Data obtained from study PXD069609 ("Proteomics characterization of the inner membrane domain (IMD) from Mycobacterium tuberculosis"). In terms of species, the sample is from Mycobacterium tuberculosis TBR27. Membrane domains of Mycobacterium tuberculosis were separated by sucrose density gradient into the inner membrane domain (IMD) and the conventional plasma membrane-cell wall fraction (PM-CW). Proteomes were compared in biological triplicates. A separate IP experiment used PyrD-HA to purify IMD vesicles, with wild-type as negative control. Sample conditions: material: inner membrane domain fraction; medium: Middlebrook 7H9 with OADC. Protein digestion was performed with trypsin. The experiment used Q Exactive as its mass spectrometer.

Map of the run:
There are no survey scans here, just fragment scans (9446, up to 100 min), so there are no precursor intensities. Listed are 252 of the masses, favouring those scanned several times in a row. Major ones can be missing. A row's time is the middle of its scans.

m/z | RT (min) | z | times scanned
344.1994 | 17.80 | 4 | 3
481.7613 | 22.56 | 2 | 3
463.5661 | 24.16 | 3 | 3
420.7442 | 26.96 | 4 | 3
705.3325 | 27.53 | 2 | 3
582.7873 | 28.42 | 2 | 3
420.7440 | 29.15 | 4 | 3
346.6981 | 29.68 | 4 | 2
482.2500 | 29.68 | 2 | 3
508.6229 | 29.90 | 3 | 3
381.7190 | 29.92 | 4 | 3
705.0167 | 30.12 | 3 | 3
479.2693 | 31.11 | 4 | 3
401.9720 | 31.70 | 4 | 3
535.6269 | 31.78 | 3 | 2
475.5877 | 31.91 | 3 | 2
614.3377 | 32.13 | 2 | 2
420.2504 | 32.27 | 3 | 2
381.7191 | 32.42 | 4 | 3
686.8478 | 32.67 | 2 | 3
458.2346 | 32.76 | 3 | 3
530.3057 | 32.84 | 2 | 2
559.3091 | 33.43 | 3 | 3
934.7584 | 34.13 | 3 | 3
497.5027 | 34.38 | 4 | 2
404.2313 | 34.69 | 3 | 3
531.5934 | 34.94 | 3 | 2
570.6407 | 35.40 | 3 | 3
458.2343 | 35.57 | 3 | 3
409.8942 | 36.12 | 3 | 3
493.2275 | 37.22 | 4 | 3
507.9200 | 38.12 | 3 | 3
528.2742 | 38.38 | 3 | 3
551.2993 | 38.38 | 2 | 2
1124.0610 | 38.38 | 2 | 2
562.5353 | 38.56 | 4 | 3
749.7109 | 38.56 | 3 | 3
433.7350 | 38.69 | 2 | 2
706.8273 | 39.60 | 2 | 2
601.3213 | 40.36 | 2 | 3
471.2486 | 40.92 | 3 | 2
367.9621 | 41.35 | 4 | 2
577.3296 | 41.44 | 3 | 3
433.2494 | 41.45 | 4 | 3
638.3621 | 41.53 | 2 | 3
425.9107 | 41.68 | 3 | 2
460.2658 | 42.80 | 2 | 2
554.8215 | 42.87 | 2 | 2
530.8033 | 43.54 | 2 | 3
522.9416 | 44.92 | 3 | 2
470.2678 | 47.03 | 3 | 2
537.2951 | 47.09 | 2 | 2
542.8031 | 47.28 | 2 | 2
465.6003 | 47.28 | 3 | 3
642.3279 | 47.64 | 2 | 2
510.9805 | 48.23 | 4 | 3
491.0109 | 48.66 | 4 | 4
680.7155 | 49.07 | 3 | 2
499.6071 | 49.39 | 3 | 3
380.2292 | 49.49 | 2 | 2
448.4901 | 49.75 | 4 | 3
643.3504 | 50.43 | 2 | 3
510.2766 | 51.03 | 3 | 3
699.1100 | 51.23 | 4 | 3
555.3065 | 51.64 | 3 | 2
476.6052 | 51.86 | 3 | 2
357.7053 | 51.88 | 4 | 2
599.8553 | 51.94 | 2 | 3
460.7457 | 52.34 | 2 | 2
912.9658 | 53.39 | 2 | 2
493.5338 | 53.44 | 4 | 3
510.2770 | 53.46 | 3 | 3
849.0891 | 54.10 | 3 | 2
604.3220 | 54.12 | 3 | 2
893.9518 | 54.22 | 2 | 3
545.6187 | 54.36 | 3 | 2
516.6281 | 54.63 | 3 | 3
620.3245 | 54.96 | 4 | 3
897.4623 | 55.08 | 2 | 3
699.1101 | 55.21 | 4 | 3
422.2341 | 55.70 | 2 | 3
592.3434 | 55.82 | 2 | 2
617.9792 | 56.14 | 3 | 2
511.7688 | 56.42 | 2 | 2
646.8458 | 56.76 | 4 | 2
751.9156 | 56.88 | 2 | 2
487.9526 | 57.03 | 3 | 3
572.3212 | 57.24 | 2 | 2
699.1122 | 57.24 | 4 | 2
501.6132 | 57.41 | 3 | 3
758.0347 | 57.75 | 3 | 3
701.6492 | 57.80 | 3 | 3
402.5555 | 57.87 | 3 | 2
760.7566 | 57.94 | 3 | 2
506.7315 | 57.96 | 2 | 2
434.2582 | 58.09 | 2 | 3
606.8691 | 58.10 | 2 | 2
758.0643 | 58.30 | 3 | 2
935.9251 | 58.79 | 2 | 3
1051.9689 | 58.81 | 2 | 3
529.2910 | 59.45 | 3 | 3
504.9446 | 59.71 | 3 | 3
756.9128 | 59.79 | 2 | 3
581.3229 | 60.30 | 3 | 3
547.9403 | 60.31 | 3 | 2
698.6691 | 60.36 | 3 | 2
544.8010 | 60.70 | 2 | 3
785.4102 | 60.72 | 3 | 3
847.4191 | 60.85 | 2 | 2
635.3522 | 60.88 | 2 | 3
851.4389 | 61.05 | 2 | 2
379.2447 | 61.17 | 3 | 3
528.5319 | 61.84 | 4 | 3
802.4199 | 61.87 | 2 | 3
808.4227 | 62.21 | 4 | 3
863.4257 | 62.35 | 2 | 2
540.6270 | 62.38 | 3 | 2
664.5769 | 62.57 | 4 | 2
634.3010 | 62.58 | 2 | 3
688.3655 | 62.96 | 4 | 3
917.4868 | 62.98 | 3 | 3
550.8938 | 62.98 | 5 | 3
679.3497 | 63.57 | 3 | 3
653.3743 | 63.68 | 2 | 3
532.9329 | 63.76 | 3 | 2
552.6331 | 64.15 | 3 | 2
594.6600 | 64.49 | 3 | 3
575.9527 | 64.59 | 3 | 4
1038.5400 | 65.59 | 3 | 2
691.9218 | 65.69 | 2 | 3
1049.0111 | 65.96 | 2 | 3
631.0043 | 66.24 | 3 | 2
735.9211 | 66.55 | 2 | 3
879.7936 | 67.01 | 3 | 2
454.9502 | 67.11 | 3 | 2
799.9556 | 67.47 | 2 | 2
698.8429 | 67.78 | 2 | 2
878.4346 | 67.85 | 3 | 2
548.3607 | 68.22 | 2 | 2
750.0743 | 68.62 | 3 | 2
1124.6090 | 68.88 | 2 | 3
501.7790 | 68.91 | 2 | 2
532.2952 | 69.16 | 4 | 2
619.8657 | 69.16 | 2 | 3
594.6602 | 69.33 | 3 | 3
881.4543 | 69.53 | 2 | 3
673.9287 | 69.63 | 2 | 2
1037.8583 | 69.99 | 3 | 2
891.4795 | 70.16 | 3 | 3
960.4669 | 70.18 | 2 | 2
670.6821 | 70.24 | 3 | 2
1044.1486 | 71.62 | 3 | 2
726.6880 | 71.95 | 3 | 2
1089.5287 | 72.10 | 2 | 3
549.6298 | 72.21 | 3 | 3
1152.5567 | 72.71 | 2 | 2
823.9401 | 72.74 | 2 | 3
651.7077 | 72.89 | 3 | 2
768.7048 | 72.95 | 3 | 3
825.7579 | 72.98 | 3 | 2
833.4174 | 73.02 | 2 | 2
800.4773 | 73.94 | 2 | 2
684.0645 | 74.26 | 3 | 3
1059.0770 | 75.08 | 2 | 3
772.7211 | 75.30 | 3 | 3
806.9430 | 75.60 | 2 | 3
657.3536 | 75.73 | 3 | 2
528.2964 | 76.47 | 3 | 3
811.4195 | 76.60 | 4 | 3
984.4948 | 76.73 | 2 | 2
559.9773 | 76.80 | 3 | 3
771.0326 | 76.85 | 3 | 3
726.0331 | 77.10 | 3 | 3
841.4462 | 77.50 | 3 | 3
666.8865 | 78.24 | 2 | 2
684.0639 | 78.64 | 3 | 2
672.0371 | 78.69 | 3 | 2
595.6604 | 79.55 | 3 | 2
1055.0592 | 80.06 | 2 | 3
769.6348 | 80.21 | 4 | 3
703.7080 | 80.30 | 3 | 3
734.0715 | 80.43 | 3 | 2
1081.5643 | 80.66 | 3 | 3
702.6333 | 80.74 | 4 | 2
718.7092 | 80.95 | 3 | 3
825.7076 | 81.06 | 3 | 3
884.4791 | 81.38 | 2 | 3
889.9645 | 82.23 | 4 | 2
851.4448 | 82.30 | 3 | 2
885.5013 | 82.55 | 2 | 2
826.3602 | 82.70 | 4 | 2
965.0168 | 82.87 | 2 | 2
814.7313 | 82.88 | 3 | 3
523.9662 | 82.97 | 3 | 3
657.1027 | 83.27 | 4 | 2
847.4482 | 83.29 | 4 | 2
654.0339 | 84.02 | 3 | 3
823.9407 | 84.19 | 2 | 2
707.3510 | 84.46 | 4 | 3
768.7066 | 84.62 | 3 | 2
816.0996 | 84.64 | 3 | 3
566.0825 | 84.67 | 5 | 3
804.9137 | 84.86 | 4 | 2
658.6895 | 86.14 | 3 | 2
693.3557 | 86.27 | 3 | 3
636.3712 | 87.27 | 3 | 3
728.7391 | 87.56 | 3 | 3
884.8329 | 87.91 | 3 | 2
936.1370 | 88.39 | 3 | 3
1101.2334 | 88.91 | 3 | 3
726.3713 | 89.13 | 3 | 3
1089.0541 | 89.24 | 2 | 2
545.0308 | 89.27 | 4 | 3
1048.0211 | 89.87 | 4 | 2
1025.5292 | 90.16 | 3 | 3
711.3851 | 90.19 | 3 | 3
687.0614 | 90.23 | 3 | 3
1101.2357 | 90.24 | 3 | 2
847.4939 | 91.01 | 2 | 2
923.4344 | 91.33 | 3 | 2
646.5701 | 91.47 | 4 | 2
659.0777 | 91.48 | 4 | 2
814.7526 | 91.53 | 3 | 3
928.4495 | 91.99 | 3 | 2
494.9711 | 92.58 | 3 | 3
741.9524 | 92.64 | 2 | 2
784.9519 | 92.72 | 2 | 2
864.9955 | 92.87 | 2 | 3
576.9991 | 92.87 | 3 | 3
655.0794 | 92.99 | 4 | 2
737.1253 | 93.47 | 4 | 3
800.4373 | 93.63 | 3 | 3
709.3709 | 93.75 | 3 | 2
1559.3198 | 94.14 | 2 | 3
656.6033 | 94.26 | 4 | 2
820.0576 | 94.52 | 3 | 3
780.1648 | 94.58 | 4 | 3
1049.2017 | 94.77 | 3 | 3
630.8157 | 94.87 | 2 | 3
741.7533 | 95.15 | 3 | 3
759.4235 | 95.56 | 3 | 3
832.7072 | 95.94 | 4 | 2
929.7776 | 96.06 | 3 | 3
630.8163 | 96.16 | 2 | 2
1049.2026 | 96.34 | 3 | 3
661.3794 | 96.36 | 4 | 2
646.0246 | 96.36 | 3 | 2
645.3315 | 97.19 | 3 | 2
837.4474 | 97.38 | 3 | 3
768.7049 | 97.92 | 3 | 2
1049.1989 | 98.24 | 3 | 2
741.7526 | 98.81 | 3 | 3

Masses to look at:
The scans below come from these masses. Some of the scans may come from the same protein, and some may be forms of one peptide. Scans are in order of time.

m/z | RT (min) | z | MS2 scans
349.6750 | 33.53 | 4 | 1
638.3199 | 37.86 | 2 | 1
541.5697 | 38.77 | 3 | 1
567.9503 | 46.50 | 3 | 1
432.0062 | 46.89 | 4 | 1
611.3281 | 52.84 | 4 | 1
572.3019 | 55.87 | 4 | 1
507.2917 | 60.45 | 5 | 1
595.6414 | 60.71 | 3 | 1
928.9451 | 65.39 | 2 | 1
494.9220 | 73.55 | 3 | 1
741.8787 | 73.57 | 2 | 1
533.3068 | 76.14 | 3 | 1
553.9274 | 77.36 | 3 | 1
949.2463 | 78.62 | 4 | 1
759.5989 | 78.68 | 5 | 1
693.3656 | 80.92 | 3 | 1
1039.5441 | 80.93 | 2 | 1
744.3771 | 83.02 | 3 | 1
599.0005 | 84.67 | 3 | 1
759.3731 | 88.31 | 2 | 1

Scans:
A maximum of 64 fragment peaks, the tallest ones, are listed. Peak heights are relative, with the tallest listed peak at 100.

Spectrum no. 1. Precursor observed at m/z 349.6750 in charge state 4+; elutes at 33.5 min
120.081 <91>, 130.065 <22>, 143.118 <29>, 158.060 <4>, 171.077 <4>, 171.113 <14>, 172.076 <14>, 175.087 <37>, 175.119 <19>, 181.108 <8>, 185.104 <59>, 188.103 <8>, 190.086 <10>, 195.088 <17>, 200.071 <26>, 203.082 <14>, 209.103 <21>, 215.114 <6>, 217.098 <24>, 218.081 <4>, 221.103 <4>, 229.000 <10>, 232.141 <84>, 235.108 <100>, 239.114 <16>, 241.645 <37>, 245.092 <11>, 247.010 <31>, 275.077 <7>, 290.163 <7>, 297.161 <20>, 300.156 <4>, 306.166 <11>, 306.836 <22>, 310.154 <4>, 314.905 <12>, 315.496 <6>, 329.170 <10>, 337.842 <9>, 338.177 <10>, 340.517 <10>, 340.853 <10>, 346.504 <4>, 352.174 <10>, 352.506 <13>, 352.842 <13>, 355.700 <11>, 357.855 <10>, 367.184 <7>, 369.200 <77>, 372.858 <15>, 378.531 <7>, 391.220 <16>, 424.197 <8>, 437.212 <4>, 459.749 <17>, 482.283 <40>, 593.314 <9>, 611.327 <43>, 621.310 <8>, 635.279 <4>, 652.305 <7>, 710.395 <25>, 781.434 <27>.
Candidate sequences: {"DFNTHAVELHGR": "high, 99%"}
Fragment ions: 120.081 [immonium F]; 143.118 [int AV-CO]; 171.113 [int AV]; 175.119 [y1]; 181.108 [int HA-CO]; 185.104 [y3²⁺]; 195.088 [int HG]; 209.103 [int HA]; 215.114 [y2-NH3]; 221.103 [int TH-H2O]; 232.141 [y2]; 235.108 [a2]; 239.114 [int TH]; 241.645 [y4²⁺]; 245.092 [b2-H2O]; 297.161 [y5-H2O²⁺]; 300.156 [int AVE]; 306.166 [y5²⁺]; 306.836 [y8³⁺]; 310.154 [int THA]; 340.517 [y9³⁺]; 340.853 [y9³⁺ iso1]; 352.174 [y3-NH3]; 355.700 [y6²⁺]; 369.200 [y3]; 378.531 [y10³⁺]; 391.220 [y7²⁺]; 424.197 [int NTHA]; 437.212 [int HAVE]; 459.749 [y8²⁺]; 482.283 [y4]; 593.314 [y5-H2O]; 611.327 [y5]; 710.395 [y6]; 781.434 [y7]

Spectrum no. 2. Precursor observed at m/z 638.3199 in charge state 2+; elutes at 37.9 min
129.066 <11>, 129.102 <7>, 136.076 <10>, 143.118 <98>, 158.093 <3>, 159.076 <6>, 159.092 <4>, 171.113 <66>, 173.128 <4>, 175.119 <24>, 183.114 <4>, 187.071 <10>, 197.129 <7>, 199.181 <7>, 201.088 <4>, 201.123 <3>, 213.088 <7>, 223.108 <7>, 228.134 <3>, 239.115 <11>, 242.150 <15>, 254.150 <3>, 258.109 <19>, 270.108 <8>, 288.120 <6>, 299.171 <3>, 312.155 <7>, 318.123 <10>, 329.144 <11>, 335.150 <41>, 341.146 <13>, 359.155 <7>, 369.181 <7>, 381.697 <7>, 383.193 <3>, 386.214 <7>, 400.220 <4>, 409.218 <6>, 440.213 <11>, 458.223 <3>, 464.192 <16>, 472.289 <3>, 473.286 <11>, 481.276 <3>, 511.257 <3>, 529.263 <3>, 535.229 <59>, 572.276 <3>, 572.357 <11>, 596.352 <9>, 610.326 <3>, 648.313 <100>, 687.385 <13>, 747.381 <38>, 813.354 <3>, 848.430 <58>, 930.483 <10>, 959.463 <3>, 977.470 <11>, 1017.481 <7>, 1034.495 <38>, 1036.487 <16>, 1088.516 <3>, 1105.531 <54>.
Candidate sequences: {"AVAGETVLAEC[Carbamidomethyl]R": "high, 99%"}
Fragment ions: 129.066 [int AG]; 143.118 [a2]; 158.093 [y1-NH3]; 159.076 [int GE-CO]; 171.113 [b2]; 173.128 [int TV-CO]; 175.119 [y1]; 183.114 [int TV-H2O]; 187.071 [int GE]; 201.088 [int AE]; 201.123 [int TV]; 228.134 [int VAG]; 242.150 [b3]; 258.109 [int AGE]; 270.108 [int GET-H2O]; 288.120 [int GET]; 299.171 [b4]; 318.123 [y2-NH3]; 335.150 [y2]; 359.155 [int AGET]; 464.192 [y3]; 511.257 [b6-H2O]; 529.263 [b6]; 535.229 [y4]; 610.326 [b7-H2O]; 648.313 [y5]; 747.381 [y6]; 848.430 [y7]; 959.463 [y8-H2O]; 977.470 [y8]; 1034.495 [y9]; 1105.531 [y10]

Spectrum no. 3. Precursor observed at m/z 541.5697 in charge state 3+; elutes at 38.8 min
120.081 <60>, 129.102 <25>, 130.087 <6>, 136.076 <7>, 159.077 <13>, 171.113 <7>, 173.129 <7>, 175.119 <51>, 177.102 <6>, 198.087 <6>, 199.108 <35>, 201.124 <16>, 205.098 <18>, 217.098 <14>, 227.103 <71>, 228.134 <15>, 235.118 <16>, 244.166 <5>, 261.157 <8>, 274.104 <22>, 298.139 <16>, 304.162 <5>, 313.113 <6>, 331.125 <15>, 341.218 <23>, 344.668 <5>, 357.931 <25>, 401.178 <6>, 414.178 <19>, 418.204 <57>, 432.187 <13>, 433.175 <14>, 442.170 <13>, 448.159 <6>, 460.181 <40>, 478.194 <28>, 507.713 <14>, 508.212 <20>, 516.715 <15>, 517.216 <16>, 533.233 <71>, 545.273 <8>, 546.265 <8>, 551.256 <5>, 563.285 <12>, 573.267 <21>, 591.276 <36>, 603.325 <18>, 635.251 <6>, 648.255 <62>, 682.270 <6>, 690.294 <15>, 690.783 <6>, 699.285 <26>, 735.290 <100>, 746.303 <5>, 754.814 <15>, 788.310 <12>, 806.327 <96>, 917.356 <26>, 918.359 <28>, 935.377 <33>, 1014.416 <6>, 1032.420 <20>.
Candidate sequences: {"FGSADLPEASDDNER": "high, 99%"}
Fragment ions: 120.081 [immonium F]; 159.077 [int SA]; 175.119 [y1]; 177.102 [a2]; 199.108 [int PE-CO]; 205.098 [b2]; 227.103 [int PE]; 274.104 [int SAD]; 298.139 [int PEA]; 304.162 [y2]; 331.125 [int GSAD]; 401.178 [y3-NH3]; 418.204 [y3]; 460.181 [b5-H2O]; 478.194 [b5]; 507.713 [y9-H2O²⁺]; 516.715 [y9²⁺]; 517.216 [y9²⁺ iso1]; 533.233 [y4]; 563.285 [a6]; 591.276 [b6]; 648.255 [y5]; 735.290 [y6]; 788.310 [y7-H2O]; 806.327 [y7]; 917.356 [y8-H2O]; 918.359 [y8-H2O iso1]; 935.377 [y8]; 1014.416 [y9-H2O]; 1032.420 [y9]

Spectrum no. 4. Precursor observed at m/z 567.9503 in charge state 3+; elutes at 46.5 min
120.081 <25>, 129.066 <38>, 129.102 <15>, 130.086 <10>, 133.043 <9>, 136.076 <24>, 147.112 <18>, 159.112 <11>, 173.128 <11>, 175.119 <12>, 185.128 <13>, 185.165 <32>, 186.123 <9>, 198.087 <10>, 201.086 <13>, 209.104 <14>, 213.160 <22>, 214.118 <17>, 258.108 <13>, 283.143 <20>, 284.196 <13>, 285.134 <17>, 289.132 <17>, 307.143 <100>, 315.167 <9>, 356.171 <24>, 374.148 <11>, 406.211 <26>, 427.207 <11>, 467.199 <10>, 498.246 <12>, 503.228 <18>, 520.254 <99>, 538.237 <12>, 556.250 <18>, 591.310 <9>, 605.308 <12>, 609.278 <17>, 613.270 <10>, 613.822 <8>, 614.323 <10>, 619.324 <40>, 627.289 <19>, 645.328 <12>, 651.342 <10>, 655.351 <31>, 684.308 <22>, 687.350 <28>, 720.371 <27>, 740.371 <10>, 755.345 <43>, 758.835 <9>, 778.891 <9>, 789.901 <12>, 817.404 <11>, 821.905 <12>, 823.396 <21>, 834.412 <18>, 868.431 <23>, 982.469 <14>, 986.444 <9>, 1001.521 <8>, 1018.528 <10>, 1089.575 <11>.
Candidate sequences: {"GAEAFHAALNTVNVC[Carbamidomethyl]K": "high, 99%"}
Fragment ions: 120.081 [immonium F]; 129.066 [b2]; 129.102 [y1-H2O]; 130.086 [y1-NH3]; 133.043 [immonium C(cam)]; 147.112 [y1]; 185.128 [int AL]; 186.123 [int VN-CO]; 201.086 [int AE]; 209.104 [int HA]; 214.118 [int VN]; 258.108 [b3]; 285.134 [int FH]; 289.132 [y2-H2O]; 307.143 [y2]; 315.167 [int NTV]; 356.171 [int AFH]; 374.148 [int NVC[Carbamidomethyl]]; 406.211 [y3]; 427.207 [int AFHA]; 503.228 [y4-NH3]; 520.254 [y4]; 605.308 [y11-NH3²⁺]; 613.270 [b6]; 613.822 [y11²⁺]; 614.323 [y11²⁺ iso1]; 619.324 [y5]; 684.308 [b7]; 687.350 [y12²⁺]; 720.371 [y6]; 755.345 [b8]; 834.412 [y7]; 868.431 [b9]; 982.469 [b10]; 1018.528 [y9]; 1089.575 [y10]

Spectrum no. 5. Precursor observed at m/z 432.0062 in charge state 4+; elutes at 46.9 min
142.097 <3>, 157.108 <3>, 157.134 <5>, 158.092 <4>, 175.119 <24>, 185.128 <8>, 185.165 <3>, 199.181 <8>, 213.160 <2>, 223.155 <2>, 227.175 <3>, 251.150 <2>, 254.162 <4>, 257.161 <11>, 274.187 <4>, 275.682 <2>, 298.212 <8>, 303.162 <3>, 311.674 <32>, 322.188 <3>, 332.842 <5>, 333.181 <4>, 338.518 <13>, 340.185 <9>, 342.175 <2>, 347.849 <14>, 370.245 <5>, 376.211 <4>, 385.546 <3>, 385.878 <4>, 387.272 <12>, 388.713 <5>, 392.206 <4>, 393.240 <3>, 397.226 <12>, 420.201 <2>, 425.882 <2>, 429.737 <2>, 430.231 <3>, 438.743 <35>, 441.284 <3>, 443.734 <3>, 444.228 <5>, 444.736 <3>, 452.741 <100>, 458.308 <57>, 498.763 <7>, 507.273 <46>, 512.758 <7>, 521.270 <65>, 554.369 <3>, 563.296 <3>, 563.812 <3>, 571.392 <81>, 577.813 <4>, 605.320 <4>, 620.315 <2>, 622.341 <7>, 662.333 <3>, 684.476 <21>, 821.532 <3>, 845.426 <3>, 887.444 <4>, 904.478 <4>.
Candidate sequences: {"RPRPDGPQHLLALVR": "high, 99%"}
Fragment ions: 157.108 [y1-H2O]; 157.134 [int LA-CO]; 158.092 [y1-NH3]; 175.119 [y1]; 185.128 [int LA]; 185.165 [int LV-CO]; 199.181 [int LL-CO]; 213.160 [int LV]; 223.155 [int HL-CO]; 227.175 [int LL]; 251.150 [int HL]; 254.162 [b2]; 257.161 [y2-NH3]; 274.187 [y2]; 298.212 [int LLA]; 303.162 [b5-NH3²⁺]; 311.674 [b5²⁺]; 340.185 [b6²⁺]; 347.849 [b9³⁺]; 370.245 [y3-NH3]; 385.546 [b10³⁺]; 385.878 [b10³⁺ iso1]; 387.272 [y3]; 388.713 [b7²⁺]; 393.240 [b3-NH3]; 420.201 [int GPQH]; 441.284 [y4-NH3]; 443.734 [b8-H2O²⁺]; 444.228 [b8-NH3²⁺]; 444.736 [b8-NH3²⁺ iso1]; 452.741 [b8²⁺]; 458.308 [y4]; 512.758 [b9-NH3²⁺]; 521.270 [b9²⁺]; 554.369 [y5-NH3]; 571.392 [y5]; 577.813 [b10²⁺]; 605.320 [b5-NH3]; 620.315 [int PRPDGP]; 622.341 [b5]; 662.333 [b6-NH3]; 684.476 [y6]; 821.532 [y7]; 887.444 [b8-NH3]; 904.478 [b8]

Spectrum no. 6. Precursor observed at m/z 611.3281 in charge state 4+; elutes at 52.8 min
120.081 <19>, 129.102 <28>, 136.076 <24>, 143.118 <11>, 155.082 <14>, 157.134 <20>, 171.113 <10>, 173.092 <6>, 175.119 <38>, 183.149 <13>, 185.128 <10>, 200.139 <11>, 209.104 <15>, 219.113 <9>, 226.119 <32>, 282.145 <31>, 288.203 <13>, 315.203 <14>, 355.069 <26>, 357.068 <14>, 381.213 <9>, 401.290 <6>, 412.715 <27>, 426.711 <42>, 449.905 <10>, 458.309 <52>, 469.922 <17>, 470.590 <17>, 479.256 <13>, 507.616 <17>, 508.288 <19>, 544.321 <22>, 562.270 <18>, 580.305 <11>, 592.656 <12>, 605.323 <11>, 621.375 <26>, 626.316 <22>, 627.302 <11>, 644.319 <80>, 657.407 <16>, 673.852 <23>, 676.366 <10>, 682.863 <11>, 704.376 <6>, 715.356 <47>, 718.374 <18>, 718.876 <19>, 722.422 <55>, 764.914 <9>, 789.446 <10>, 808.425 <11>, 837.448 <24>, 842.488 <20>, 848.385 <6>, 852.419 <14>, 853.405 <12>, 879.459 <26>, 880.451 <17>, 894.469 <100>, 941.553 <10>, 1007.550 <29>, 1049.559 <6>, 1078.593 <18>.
Candidate sequences: {"RIVC[Carbamidomethyl]DAHVGDKLAIGDTYGLIR": "high, 99%"}
Fragment ions: 136.076 [immonium Y]; 143.118 [int IG-CO]; 157.134 [int LA-CO]; 171.113 [int IG]; 175.119 [y1]; 185.128 [int LA]; 209.104 [int AH]; 288.203 [y2]; 401.290 [y3]; 426.711 [b7²⁺]; 458.309 [y4]; 479.256 [b13³⁺]; 562.270 [b10²⁺]; 621.375 [y5]; 626.316 [b11²⁺]; 644.319 [b5]; 673.852 [b12-H2O²⁺]; 682.863 [b12²⁺]; 715.356 [b6]; 718.374 [b13²⁺]; 718.876 [b13²⁺ iso1]; 722.422 [y6]; 837.448 [y7]; 852.419 [b7]; 894.469 [y8]; 1007.550 [y9]; 1078.593 [y10]

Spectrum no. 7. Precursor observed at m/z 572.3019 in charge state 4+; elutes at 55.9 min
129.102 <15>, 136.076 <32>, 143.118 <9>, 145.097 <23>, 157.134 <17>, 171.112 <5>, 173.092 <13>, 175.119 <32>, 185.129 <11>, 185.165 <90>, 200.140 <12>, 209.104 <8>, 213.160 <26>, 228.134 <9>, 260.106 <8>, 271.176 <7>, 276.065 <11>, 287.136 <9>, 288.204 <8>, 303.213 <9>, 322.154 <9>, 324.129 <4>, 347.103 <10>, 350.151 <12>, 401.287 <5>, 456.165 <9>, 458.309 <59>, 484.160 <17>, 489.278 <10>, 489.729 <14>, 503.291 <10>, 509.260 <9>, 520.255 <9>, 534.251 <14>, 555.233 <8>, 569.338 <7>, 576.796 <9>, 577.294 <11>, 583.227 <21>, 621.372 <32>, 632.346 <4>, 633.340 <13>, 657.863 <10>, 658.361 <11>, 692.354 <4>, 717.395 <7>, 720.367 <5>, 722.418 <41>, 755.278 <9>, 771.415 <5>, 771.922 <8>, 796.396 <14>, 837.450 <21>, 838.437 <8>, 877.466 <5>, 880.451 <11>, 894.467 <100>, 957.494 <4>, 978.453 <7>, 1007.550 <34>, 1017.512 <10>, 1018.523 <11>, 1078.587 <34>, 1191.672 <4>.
Relative to scan 6, this peptide measures about 156.10 Da lighter. The peaks in common include that scan's y3, y4, y5, y6, y7, y8, y9 and y10.
Candidate sequences: {"IVC[Carbamidomethyl]DAHVGDKLAIGDTYGLIR": "high, 99%"}
Fragment ions: 136.076 [immonium Y]; 143.118 [int IG-CO]; 157.134 [int LA-CO]; 171.112 [int IG]; 175.119 [y1]; 185.129 [int LA]; 185.165 [a2]; 209.104 [int AH]; 213.160 [b2]; 260.106 [int VC[Carbamidomethyl]]; 271.176 [y2-NH3]; 276.065 [int C[Carbamidomethyl]D]; 288.204 [y2]; 324.129 [int DAH]; 347.103 [int C[Carbamidomethyl]DA]; 401.287 [y3]; 458.309 [y4]; 484.160 [int C[Carbamidomethyl]DAH]; 621.372 [y5]; 722.418 [y6]; 837.450 [y7]; 894.467 [y8]; 1007.550 [y9]; 1078.587 [y10]; 1191.672 [y11]

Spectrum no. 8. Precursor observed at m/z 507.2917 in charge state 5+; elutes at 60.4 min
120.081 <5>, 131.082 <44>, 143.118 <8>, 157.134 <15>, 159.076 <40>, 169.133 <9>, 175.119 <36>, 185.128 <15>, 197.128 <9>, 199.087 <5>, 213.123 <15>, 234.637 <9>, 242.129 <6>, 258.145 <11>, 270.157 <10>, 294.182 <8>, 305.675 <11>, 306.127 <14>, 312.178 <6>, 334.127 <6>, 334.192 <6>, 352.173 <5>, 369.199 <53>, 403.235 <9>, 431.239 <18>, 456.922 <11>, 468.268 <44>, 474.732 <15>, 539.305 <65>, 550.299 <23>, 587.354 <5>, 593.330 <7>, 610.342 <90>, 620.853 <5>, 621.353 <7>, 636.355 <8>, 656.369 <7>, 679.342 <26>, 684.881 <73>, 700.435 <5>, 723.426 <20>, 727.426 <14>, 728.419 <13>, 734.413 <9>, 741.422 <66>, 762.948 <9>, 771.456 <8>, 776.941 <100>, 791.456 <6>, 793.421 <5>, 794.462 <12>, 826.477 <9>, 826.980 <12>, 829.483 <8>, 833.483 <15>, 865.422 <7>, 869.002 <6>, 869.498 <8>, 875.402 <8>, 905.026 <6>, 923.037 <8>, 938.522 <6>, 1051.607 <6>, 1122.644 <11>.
Candidate sequences: {"SAVPPVHPAGRPFIAAGLAIAAVGHR": "fairly high, 90%"}
Fragment ions: 120.081 [immonium F]; 131.082 [a2]; 157.134 [int IA-CO]; 159.076 [b2]; 169.133 [int VP-CO]; 175.119 [y1]; 185.128 [int IA]; 197.128 [int VP]; 234.637 [y4²⁺]; 258.145 [b3]; 270.157 [y5²⁺]; 294.182 [int VPP]; 305.675 [y6²⁺]; 312.178 [y2]; 334.192 [int PVH]; 352.173 [y3-NH3]; 369.199 [y3]; 403.235 [int FIAA]; 431.239 [int PPVH]; 468.268 [y4]; 539.305 [y5]; 610.342 [y6]; 723.426 [y7]; 794.462 [y8]; 923.037 [y19²⁺]

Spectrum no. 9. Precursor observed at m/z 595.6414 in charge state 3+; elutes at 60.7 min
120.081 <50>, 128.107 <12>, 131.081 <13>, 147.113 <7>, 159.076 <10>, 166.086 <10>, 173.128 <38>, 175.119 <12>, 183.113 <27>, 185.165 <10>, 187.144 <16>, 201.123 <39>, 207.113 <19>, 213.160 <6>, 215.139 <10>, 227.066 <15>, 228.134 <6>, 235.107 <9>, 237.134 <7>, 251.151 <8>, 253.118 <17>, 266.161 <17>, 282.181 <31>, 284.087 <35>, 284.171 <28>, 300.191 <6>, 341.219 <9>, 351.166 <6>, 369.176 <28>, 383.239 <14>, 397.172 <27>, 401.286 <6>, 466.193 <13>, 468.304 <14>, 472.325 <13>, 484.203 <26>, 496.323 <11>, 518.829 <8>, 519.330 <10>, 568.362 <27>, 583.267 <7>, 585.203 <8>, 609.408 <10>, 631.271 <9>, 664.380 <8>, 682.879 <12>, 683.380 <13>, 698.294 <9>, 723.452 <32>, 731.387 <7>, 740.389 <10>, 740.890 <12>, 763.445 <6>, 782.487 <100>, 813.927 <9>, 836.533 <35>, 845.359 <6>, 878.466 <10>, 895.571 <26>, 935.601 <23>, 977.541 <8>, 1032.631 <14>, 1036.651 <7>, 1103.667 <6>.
Candidate sequences: {"ASFDTC[Carbamidomethyl]AHLPNVALLR": "high, 99%"}
Fragment ions: 120.081 [immonium F]; 131.081 [a2]; 159.076 [b2]; 175.119 [y1]; 401.286 [y3]; 472.325 [y4]; 682.879 [y12²⁺]; 683.380 [y12²⁺ iso1]; 731.387 [y13-H2O²⁺]; 740.389 [y13²⁺]; 740.890 [y13²⁺ iso1]; 782.487 [y7]; 813.927 [y14²⁺]; 895.571 [y8]; 1032.631 [y9]; 1103.667 [y10]
Further peaks fit a co-eluting peptide: TLVDVGLGYVR, charge 2, m/z 596.34; its peaks: 215.139 [b2]; 664.380 [y6]; 763.445 [y7]; 878.466 [y8]; 977.541 [y9]

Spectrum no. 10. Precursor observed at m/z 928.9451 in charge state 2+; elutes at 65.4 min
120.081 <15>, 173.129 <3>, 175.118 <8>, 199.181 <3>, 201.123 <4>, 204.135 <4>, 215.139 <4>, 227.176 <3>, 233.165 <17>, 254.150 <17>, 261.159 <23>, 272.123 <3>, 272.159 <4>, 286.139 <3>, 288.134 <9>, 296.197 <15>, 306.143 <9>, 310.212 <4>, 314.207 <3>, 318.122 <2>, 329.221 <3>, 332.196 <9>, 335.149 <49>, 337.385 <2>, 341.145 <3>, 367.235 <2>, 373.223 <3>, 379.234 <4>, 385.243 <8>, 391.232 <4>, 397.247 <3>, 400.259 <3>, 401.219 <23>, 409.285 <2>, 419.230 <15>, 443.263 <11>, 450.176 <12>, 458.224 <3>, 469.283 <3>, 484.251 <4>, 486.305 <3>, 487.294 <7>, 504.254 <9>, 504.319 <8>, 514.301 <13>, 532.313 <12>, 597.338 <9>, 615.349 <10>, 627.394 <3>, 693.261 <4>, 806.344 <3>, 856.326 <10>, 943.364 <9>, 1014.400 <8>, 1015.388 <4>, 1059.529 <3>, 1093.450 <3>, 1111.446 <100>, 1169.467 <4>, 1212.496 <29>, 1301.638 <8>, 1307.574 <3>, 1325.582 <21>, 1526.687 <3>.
Candidate sequences: {"IFASLLTPASYGADDC[Carbamidomethyl]R": "high, 99%"}
Fragment ions: 120.081 [immonium F]; 173.129 [int SL-CO]; 175.118 [y1]; 199.181 [int LL-CO]; 201.123 [int SL]; 215.139 [int LT]; 227.176 [int LL]; 233.165 [a2]; 254.150 [int ASL-H2O]; 261.159 [b2]; 272.159 [int ASL]; 288.134 [int FAS-H2O]; 296.197 [int SLL-H2O]; 306.143 [int FAS]; 314.207 [int SLL]; 318.122 [y2-NH3]; 332.196 [b3]; 335.149 [y2]; 385.243 [int ASLL]; 391.232 [a4]; 401.219 [b4-H2O]; 419.230 [b4]; 450.176 [y3]; 504.319 [a5]; 514.301 [b5-H2O]; 532.313 [b5]; 627.394 [b6-H2O]; 693.261 [y6]; 856.326 [y7]; 943.364 [y8]; 1014.400 [y9]; 1015.388 [y9 iso1]; 1093.450 [y10-H2O]; 1111.446 [y10]; 1212.496 [y11]; 1307.574 [y12-H2O]; 1325.582 [y12]

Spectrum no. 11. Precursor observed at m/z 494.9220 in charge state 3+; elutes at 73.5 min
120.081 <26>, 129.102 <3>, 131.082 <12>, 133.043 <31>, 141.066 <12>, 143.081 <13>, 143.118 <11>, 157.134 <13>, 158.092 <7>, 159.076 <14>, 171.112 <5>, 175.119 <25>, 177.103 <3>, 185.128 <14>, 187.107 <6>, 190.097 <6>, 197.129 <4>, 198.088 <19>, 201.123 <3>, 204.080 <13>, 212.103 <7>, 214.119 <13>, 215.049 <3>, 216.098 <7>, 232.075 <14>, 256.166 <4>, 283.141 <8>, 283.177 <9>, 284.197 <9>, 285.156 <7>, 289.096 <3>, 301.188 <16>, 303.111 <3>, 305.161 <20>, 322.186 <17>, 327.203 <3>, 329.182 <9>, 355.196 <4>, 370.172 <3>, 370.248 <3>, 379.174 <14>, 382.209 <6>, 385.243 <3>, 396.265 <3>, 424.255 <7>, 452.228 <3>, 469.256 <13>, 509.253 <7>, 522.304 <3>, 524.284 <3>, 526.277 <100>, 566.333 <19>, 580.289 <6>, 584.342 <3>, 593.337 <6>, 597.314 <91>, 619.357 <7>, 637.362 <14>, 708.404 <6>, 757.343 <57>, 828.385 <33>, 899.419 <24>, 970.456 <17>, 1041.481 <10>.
Candidate sequences: {"GTGLLAAAAC[Carbamidomethyl]AGFFR": "high, 99%"}
Fragment ions: 120.081 [immonium F]; 131.082 [a2]; 133.043 [immonium C(cam)]; 141.066 [b2-H2O]; 143.081 [int AA]; 143.118 [int GL-CO]; 157.134 [int LA-CO]; 158.092 [y1-NH3]; 159.076 [b2]; 171.112 [int GL]; 175.119 [y1]; 185.128 [int LA]; 198.088 [b3-H2O]; 204.080 [int AC[Carbamidomethyl]-CO]; 214.119 [int AAA]; 216.098 [b3]; 232.075 [int AC[Carbamidomethyl]]; 256.166 [int LAA]; 284.197 [int GLL]; 285.156 [int AAAA]; 289.096 [int C[Carbamidomethyl]AG]; 301.188 [a4]; 303.111 [int AAC[Carbamidomethyl]]; 305.161 [y2-NH3]; 322.186 [y2]; 327.203 [int LAAA]; 329.182 [b4]; 379.174 [y6²⁺]; 385.243 [int TGLL]; 424.255 [b5-H2O]; 452.228 [y3-NH3]; 469.256 [y3]; 509.253 [y4-NH3]; 526.277 [y4]; 566.333 [b7-H2O]; 580.289 [y5-NH3]; 584.342 [b7]; 597.314 [y5]; 637.362 [b8-H2O]; 708.404 [b9-H2O]; 757.343 [y6]; 828.385 [y7]; 899.419 [y8]; 970.456 [y9]

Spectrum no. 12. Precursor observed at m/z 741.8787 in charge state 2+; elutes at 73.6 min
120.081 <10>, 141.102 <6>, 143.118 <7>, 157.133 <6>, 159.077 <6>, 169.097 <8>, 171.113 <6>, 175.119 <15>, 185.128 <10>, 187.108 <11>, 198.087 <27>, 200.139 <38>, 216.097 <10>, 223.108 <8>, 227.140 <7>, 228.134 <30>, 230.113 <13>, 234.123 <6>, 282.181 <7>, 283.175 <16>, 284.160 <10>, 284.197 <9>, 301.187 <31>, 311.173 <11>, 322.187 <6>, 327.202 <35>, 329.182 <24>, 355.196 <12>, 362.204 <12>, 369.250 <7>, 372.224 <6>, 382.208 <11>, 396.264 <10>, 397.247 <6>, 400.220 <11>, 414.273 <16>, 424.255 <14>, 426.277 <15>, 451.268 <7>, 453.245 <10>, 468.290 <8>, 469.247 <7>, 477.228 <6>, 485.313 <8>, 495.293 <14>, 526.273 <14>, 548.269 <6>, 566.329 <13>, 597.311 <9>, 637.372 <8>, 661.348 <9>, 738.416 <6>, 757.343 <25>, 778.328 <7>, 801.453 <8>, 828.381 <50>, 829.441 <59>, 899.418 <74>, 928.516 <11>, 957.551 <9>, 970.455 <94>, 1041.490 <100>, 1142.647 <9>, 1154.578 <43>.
Same neutral mass as scan 11, at another charge and at about the same time. Shared peaks include that scan's y1, y2, y4, y5, y6, y7, y8 and y9.
Candidate sequences: {"GTGLLAAAAC[Carbamidomethyl]AGFFR": "high, 99%"}
Fragment ions: 120.081 [immonium F]; 143.118 [int GL-CO]; 157.133 [int LA-CO]; 159.077 [b2]; 171.113 [int GL]; 175.119 [y1]; 185.128 [int LA]; 198.087 [b3-H2O]; 216.097 [b3]; 284.197 [int GLL]; 301.187 [a4]; 311.173 [b4-H2O]; 322.187 [y2]; 329.182 [b4]; 369.250 [int LLAA]; 424.255 [b5-H2O]; 495.293 [b6-H2O]; 526.273 [y4]; 566.329 [b7-H2O]; 597.311 [y5]; 637.372 [b8-H2O]; 757.343 [y6]; 828.381 [y7]; 899.418 [y8]; 970.455 [y9]; 1041.490 [y10]; 1154.578 [y11]
Further peaks fit a co-eluting peptide: NIVVIGSGATAVTLVPALADSGAK, charge 3, m/z 742.09; its peaks: 228.134 [b2]; 327.202 [b3]; 362.204 [y4]; 426.277 [b4]; 477.228 [y5]; 548.269 [y6]; 661.348 [y7]; 829.441 [y9]; 928.516 [y10]; 1142.647 [y12]

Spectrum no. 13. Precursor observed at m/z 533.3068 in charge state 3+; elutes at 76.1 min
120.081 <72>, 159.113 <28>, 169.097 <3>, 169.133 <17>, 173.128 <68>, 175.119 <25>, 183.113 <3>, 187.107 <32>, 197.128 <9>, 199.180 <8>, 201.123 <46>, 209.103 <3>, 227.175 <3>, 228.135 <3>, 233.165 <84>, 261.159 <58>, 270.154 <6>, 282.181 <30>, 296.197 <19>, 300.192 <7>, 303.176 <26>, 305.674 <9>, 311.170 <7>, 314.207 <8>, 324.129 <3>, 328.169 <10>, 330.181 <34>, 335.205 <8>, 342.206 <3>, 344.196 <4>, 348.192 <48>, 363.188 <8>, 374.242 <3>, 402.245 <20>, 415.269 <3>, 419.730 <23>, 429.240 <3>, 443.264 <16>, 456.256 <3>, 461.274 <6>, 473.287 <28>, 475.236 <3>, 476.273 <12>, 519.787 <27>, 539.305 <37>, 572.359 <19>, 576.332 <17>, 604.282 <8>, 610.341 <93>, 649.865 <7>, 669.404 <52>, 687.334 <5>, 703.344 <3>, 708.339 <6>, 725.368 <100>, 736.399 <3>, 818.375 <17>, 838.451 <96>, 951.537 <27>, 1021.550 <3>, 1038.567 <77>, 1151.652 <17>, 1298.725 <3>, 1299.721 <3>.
Candidate sequences: {"VSIFLSILDAHVQR": "high, 99%"}
Fragment ions: 120.081 [immonium F]; 159.113 [a2]; 169.097 [b2-H2O]; 173.128 [int SI-CO]; 175.119 [y1]; 183.113 [int SI-H2O]; 187.107 [b2]; 199.180 [int IL-CO]; 201.123 [int SI]; 209.103 [int AH]; 227.175 [int IL]; 228.135 [int VQ]; 233.165 [int IF-CO]; 261.159 [int IF]; 270.154 [y4²⁺]; 282.181 [b3-H2O]; 296.197 [int LSI-H2O]; 300.192 [b3]; 303.176 [y2]; 305.674 [y5²⁺]; 314.207 [int LSI]; 324.129 [int DAH]; 330.181 [int SIF-H2O]; 342.206 [int ILD]; 348.192 [int SIF]; 363.188 [y6²⁺]; 374.242 [int IFL]; 402.245 [y3]; 419.730 [y7²⁺]; 429.240 [int SILD]; 461.274 [int SIFL]; 476.273 [y8²⁺]; 519.787 [y9²⁺]; 539.305 [y4]; 576.332 [y10²⁺]; 610.341 [y5]; 649.865 [y11²⁺]; 708.339 [y6-NH3]; 725.368 [y6]; 838.451 [y7]; 951.537 [y8]; 1021.550 [y9-NH3]; 1038.567 [y9]; 1151.652 [y10]; 1298.725 [y11]; 1299.721 [y11 iso1]

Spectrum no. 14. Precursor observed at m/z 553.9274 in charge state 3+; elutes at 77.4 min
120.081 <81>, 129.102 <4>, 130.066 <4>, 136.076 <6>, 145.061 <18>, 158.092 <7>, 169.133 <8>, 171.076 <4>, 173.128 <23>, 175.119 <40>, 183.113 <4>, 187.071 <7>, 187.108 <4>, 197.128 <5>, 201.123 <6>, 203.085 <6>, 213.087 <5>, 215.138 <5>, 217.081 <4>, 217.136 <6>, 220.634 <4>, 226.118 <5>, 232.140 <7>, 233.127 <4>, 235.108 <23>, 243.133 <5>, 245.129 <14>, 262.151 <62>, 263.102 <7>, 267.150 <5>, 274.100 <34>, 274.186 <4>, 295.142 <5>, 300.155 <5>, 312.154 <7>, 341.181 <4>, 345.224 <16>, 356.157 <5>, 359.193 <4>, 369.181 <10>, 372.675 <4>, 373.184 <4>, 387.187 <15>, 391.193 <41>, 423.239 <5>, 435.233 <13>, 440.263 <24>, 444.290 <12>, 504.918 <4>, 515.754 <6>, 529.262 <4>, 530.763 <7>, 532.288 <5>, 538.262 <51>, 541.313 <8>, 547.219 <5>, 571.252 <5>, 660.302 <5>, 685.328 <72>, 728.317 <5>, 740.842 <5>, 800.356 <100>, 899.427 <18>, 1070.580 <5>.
Candidate sequences: {"SGEIMAATVDFFESR": "high, 99%"}
Fragment ions: 120.081 [immonium F]; 145.061 [b2]; 158.092 [y1-NH3]; 173.128 [int TV-CO]; 175.119 [y1]; 183.113 [int TV-H2O]; 187.071 [int GE]; 201.123 [int TV]; 203.085 [int MA]; 215.138 [int EI-CO]; 217.081 [int ES]; 217.136 [int IM-CO]; 235.108 [int DF-CO]; 243.133 [int EI]; 245.129 [int IM]; 262.151 [y2]; 263.102 [int DF]; 267.150 [int FF-CO]; 274.100 [b3]; 295.142 [int FF]; 300.155 [int GEI]; 359.193 [a4]; 369.181 [b4-H2O]; 373.184 [y3-H2O]; 387.187 [b4]; 391.193 [y3]; 538.262 [y4]; 571.252 [b6-H2O]; 660.302 [b7]; 685.328 [y5]; 800.356 [y6]; 899.427 [y7]

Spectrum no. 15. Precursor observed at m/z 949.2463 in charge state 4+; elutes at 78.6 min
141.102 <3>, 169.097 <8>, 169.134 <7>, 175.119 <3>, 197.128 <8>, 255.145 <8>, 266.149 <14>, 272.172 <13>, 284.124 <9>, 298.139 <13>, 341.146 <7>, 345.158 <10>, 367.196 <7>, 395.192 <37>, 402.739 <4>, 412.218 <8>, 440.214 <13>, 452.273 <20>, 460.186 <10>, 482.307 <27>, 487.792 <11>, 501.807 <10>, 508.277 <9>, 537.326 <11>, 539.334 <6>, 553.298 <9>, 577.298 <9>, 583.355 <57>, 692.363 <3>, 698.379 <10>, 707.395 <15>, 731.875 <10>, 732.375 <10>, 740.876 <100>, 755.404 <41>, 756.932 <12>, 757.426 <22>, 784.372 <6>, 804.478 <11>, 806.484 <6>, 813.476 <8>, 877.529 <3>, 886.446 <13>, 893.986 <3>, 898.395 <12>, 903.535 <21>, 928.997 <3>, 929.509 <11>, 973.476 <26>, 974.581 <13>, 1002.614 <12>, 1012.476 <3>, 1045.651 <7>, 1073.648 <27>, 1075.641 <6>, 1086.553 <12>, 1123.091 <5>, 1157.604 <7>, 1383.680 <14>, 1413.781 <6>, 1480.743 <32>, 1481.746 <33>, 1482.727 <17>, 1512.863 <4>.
Candidate sequences: {"VPPTRPAAIVAPADGVIC[Carbamidomethyl]AIDSAAPPAELSMGDTPLPR": "high, 99%"}
Fragment ions: 141.102 [int PA-CO]; 169.097 [int PA]; 169.134 [a2]; 175.119 [y1]; 197.128 [b2]; 255.145 [y2-NH3]; 266.149 [int APP]; 272.172 [y2]; 284.124 [int PAD]; 298.139 [int PAE]; 341.146 [int PADG]; 345.158 [int IC[Carbamidomethyl]A]; 395.192 [int PPAE]; 440.214 [int PADGV]; 452.273 [b9²⁺]; 460.186 [int C[Carbamidomethyl]AID]; 482.307 [y4]; 501.807 [b10²⁺]; 508.277 [int PPAEL]; 537.326 [b11²⁺]; 553.298 [int PADGVI]; 583.355 [y5]; 698.379 [y6]; 707.395 [b15²⁺]; 731.875 [y14-H2O²⁺]; 732.375 [y14-H2O²⁺ iso1]; 740.876 [y14²⁺]; 755.404 [y7]; 756.932 [b16²⁺]; 757.426 [b16²⁺ iso1]; 813.476 [b17²⁺]; 886.446 [y8]; 903.535 [b9]; 928.997 [b19²⁺]; 973.476 [y9]; 1002.614 [b10]; 1045.651 [a11]; 1073.648 [b11]; 1086.553 [y10]; 1157.604 [b24²⁺]; 1383.680 [y13]; 1413.781 [b15]; 1480.743 [y14]; 1481.746 [y14 iso1]; 1482.727 [y14 iso2]; 1512.863 [b16]

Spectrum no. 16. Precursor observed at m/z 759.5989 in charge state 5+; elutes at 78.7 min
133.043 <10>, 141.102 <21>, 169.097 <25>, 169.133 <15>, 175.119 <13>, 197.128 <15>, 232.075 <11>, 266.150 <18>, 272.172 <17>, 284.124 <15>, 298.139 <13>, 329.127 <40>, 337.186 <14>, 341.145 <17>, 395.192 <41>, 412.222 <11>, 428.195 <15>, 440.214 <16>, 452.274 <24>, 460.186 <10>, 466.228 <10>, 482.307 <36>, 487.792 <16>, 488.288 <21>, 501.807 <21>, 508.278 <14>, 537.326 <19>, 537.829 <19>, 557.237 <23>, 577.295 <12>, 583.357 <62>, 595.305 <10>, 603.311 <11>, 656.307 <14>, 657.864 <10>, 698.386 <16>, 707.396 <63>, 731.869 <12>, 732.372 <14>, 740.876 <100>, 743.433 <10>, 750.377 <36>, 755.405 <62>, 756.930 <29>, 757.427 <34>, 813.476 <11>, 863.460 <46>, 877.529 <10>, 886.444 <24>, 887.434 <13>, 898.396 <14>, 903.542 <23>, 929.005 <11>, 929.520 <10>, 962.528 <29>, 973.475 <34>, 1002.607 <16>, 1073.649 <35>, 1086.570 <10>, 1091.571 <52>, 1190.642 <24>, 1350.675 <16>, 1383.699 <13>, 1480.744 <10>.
The same neutral mass as scan 15, at another charge and at about the same time. Recurring here: that scan's y6, y7, y8, y9, y10, y13, y14 and y14²⁺.
Candidate sequences: {"VPPTRPAAIVAPADGVIC[Carbamidomethyl]AIDSAAPPAELSMGDTPLPR": "high, 99%"}
Fragment ions: 133.043 [immonium C(cam)]; 141.102 [int PA-CO]; 169.097 [int PA]; 169.133 [a2]; 175.119 [y1]; 197.128 [b2]; 232.075 [int C[Carbamidomethyl]A]; 266.150 [int APP]; 272.172 [y2]; 284.124 [int PAD]; 298.139 [int PAE]; 337.186 [int AAPP]; 341.145 [int PADG]; 395.192 [int PPAE]; 440.214 [int PADGV]; 452.274 [b9²⁺]; 460.186 [int C[Carbamidomethyl]AID]; 482.307 [y4]; 501.807 [b10²⁺]; 508.278 [int PPAEL]; 537.326 [b11²⁺]; 537.829 [b11²⁺ iso1]; 583.357 [y5]; 595.305 [int PPAELS]; 698.386 [y6]; 707.396 [b15²⁺]; 731.869 [y14-H2O²⁺]; 732.372 [y14-H2O²⁺ iso1]; 740.876 [y14²⁺]; 755.405 [y7]; 756.930 [b16²⁺]; 757.427 [b16²⁺ iso1]; 813.476 [b17²⁺]; 886.444 [y8]; 887.434 [y8 iso1]; 903.542 [b9]; 929.005 [b19²⁺]; 929.520 [b19²⁺ iso1]; 973.475 [y9]; 1002.607 [b10]; 1073.649 [b11]; 1086.570 [y10]; 1383.699 [y13]; 1480.744 [y14]

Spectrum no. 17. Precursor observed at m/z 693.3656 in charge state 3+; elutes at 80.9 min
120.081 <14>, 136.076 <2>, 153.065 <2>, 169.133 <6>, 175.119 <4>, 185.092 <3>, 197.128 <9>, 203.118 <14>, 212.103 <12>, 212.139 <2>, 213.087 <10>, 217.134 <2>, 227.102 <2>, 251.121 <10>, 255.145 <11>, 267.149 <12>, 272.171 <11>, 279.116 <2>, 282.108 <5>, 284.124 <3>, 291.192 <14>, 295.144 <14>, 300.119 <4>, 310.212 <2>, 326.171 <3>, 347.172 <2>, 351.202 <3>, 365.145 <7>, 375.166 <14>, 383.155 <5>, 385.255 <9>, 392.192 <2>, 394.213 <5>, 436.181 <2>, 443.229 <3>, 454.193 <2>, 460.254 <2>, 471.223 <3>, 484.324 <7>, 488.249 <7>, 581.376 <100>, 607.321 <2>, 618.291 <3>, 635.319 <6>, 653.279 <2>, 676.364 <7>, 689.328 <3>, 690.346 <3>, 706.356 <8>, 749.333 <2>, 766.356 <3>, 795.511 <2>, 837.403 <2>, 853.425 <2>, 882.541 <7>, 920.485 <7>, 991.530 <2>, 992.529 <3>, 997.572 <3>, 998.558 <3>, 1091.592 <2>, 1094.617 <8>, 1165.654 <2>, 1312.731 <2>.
Candidate sequences: {"FMPNYLFAPDSTLPVIPR": "high, 99%"}
Fragment ions: 120.081 [immonium F]; 136.076 [immonium Y]; 169.133 [int PV-CO]; 175.119 [y1]; 185.092 [int PD-CO]; 197.128 [int PV]; 212.103 [int PN]; 213.087 [int PD]; 251.121 [a2]; 255.145 [y2-NH3]; 272.171 [y2]; 279.116 [b2]; 282.108 [int PDS-H2O]; 284.124 [int APD]; 291.192 [y5²⁺]; 300.119 [int PDS]; 310.212 [int LPV]; 375.166 [int PNY]; 385.255 [y3]; 484.324 [y4]; 488.249 [int PNYL]; 581.376 [y5]; 635.319 [int PNYLF]; 653.279 [b5]; 706.356 [int PNYLFA]; 749.333 [b6-NH3]; 766.356 [b6]; 795.511 [y7]; 882.541 [y8]; 997.572 [y9]; 1094.617 [y10]; 1165.654 [y11]; 1312.731 [y12]

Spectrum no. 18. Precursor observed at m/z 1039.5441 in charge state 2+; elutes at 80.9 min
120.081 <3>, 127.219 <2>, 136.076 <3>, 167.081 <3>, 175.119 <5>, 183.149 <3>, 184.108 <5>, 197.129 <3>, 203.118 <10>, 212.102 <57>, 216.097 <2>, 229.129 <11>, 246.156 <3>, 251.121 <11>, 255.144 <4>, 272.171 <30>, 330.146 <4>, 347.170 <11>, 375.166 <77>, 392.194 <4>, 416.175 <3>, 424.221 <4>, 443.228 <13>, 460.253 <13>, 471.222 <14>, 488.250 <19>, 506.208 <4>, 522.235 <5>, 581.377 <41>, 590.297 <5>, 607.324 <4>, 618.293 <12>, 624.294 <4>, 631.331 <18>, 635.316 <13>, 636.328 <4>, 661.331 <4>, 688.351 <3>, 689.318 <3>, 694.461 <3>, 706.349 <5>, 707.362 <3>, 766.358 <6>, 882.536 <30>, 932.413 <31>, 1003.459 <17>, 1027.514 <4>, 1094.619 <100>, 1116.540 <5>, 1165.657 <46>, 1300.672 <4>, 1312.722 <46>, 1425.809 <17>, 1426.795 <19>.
The same neutral mass as scan 17, at another charge and at about the same time. Recurring here: that scan's b6, y1, y2, y5, y8, y10, y11 and y12.
Candidate sequences: {"FMPNYLFAPDSTLPVIPR": "high, 99%"}
Fragment ions: 120.081 [immonium F]; 136.076 [immonium Y]; 175.119 [y1]; 184.108 [int PN-CO]; 197.129 [int PV]; 212.102 [int PN]; 251.121 [a2]; 255.144 [y2-NH3]; 272.171 [y2]; 375.166 [int PNY]; 424.221 [int YLF]; 488.250 [int PNYL]; 506.208 [int MPNY]; 581.377 [y5]; 635.316 [int PNYLF]; 636.328 [int PNYLF iso1]; 694.461 [y6]; 706.349 [int PNYLFA]; 707.362 [int PNYLFA iso1]; 766.358 [b6]; 882.536 [y8]; 1094.619 [y10]; 1165.657 [y11]; 1312.722 [y12]; 1425.809 [y13]; 1426.795 [y13 iso1]

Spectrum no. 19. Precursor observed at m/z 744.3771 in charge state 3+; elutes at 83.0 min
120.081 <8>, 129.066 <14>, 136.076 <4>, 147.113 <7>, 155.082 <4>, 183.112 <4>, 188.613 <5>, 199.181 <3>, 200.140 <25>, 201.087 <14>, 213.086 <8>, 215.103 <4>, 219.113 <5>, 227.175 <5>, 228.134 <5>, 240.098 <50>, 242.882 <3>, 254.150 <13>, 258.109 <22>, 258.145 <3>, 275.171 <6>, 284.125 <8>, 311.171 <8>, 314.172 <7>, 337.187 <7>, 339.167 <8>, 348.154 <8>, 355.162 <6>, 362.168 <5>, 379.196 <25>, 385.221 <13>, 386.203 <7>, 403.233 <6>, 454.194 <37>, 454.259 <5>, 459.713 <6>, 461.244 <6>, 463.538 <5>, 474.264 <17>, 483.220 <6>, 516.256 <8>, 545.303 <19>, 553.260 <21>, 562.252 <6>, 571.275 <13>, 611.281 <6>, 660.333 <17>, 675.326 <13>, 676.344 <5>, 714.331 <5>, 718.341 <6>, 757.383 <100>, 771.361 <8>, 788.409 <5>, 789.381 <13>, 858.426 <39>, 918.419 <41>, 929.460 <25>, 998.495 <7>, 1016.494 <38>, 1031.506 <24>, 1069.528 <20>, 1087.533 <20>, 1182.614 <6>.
Candidate sequences: {"EQVDVFAELLASATPDAAQQK": "high, 99%"}
Fragment ions: 120.081 [immonium F]; 147.113 [y1]; 199.181 [int LL-CO]; 200.140 [int QV-CO]; 201.087 [int AE]; 213.086 [int PD]; 215.103 [int VD]; 219.113 [int FA]; 227.175 [int LL]; 228.134 [int QV]; 240.098 [b2-H2O]; 258.109 [b2]; 258.145 [y2-NH3]; 275.171 [y2]; 284.125 [int PDA]; 314.172 [int VDV]; 339.167 [b3-H2O]; 348.154 [int FAE]; 355.162 [int PDAA]; 362.168 [int DVF]; 379.196 [y7²⁺]; 385.221 [y3-H2O]; 386.203 [y3-NH3]; 403.233 [y3]; 454.194 [b4-H2O]; 461.244 [int VDVF]; 474.264 [y4]; 483.220 [int PDAAQ]; 545.303 [y5]; 553.260 [b5-H2O]; 571.275 [b5]; 611.281 [int PDAAQQ]; 660.333 [y6]; 718.341 [b6]; 757.383 [y7]; 771.361 [b7-H2O]; 789.381 [b7]; 858.426 [y8]; 918.419 [b8]; 929.460 [y9]; 998.495 [y10-H2O]; 1016.494 [y10]; 1031.506 [b9]; 1069.528 [y11-H2O]; 1087.533 [y11]; 1182.614 [y12-H2O]

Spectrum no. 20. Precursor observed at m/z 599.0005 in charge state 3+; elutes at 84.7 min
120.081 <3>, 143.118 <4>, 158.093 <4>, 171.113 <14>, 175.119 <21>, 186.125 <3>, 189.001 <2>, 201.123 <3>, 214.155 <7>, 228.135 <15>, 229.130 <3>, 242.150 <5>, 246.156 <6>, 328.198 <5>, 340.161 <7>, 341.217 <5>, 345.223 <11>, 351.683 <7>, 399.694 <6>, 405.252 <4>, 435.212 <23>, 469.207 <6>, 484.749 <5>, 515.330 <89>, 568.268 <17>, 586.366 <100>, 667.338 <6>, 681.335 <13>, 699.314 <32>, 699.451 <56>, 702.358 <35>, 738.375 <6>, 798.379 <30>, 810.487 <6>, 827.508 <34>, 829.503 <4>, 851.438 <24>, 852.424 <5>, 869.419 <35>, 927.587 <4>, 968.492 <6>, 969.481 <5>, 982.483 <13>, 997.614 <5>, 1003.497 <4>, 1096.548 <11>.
Candidate sequences: {"MPNGAEVVAVQIAGLVAR": "high, 99%"}
Fragment ions: 143.118 [int VA-CO]; 158.093 [y1-NH3]; 171.113 [int VA]; 175.119 [y1]; 214.155 [int QI-CO]; 228.135 [int VQ]; 229.130 [y2-NH3]; 242.150 [int QI]; 246.156 [y2]; 328.198 [y3-NH3]; 340.161 [int PNGA]; 341.217 [int VQI]; 345.223 [y3]; 469.207 [int PNGAE]; 515.330 [y5]; 568.268 [int PNGAEV]; 586.366 [y6]; 699.314 [b7]; 699.451 [y7]; 798.379 [b8]; 810.487 [y8-NH3]; 827.508 [y8]; 869.419 [b9]; 968.492 [b10]; 969.481 [b10 iso1]; 997.614 [y10]; 1096.548 [b11]

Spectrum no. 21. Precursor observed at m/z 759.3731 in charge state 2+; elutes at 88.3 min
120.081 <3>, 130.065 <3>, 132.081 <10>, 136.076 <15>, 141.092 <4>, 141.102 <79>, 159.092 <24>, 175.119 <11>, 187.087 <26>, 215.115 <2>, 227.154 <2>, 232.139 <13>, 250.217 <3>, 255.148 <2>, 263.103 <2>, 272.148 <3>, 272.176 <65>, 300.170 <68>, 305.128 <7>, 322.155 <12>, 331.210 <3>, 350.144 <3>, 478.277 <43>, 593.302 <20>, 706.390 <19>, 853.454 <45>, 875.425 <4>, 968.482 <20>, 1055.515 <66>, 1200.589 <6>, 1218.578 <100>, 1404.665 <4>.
Candidate sequences: {"IWYSDFLDFVGR": "high, 99%"}
Fragment ions: 120.081 [immonium F]; 136.076 [immonium Y]; 159.092 [immonium W]; 175.119 [y1]; 215.115 [y2-NH3]; 232.139 [y2]; 263.103 [int DF]; 272.176 [a2]; 300.170 [b2]; 322.155 [int WY-CO]; 331.210 [y3]; 350.144 [int WY]; 478.277 [y4]; 593.302 [y5]; 706.390 [y6]; 853.454 [y7]; 968.482 [y8]; 1055.515 [y9]; 1218.578 [y10]; 1404.665 [y11]

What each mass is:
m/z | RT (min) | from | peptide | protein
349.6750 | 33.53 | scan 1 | DFNTHAVELHGR | Acyl-CoA dehydrogenase (A0A045I3B1)
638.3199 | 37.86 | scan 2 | AVAGETVLAEC[Carbamidomethyl]R | psd
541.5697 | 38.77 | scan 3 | FGSADLPEASDDNER | psd
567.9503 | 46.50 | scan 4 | GAEAFHAALNTVNVC[Carbamidomethyl]K | Acyl-CoA dehydrogenase (A0A045I3B1)
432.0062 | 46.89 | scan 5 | RPRPDGPQHLLALVR | psd
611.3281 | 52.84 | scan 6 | RIVC[Carbamidomethyl]DAHVGDKLAIGDTYGLIR | psd
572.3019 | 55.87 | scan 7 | IVC[Carbamidomethyl]DAHVGDKLAIGDTYGLIR | psd
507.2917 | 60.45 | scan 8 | SAVPPVHPAGRPFIAAGLAIAAVGHR | psd
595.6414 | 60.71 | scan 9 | ASFDTC[Carbamidomethyl]AHLPNVALLR | Acyl-CoA dehydrogenase (A0A045I3B1)
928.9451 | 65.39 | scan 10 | IFASLLTPASYGADDC[Carbamidomethyl]R | Acyl-CoA dehydrogenase (A0A045I3B1)
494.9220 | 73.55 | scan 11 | GTGLLAAAAC[Carbamidomethyl]AGFFR | psd
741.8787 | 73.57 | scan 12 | GTGLLAAAAC[Carbamidomethyl]AGFFR | psd
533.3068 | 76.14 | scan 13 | VSIFLSILDAHVQR | psd
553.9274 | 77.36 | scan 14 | SGEIMAATVDFFESR | Acyl-CoA dehydrogenase (A0A045I3B1)
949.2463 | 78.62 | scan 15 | VPPTRPAAIVAPADGVIC[Carbamidomethyl]AIDSAAPPAELSMGDTPLPR | psd
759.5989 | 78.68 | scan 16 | VPPTRPAAIVAPADGVIC[Carbamidomethyl]AIDSAAPPAELSMGDTPLPR | psd
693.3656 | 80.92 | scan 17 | FMPNYLFAPDSTLPVIPR | Acyl-CoA dehydrogenase (A0A045I3B1)
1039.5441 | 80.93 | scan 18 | FMPNYLFAPDSTLPVIPR | Acyl-CoA dehydrogenase (A0A045I3B1)
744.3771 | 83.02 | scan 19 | EQVDVFAELLASATPDAAQQK | Acyl-CoA dehydrogenase (A0A045I3B1)
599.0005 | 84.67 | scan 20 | MPNGAEVVAVQIAGLVAR | psd
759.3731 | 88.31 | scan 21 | IWYSDFLDFVGR | Acyl-CoA dehydrogenase (A0A045I3B1)

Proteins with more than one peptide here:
- Scans 1, 4, 9, 10, 14, 17, 18, 19 and 21: 8 peptides of Acyl-CoA dehydrogenase (mmgC_2, A0A045I3B1). These scans cover residues 17-31, 44-55, 58-74, 234-249, 386-403, 432-468 and 513-524 of its 568 residues.
- Scans 2, 3, 5, 6, 7, 8, 11, 12, 13, 15, 16 and 20: 10 peptides of Phosphatidylserine decarboxylase proenzyme (psd, P9WHQ5). These scans cover residues 4-44, 50-64, 69-120, 137-151, 158-197 and 220-231 of its 231 residues.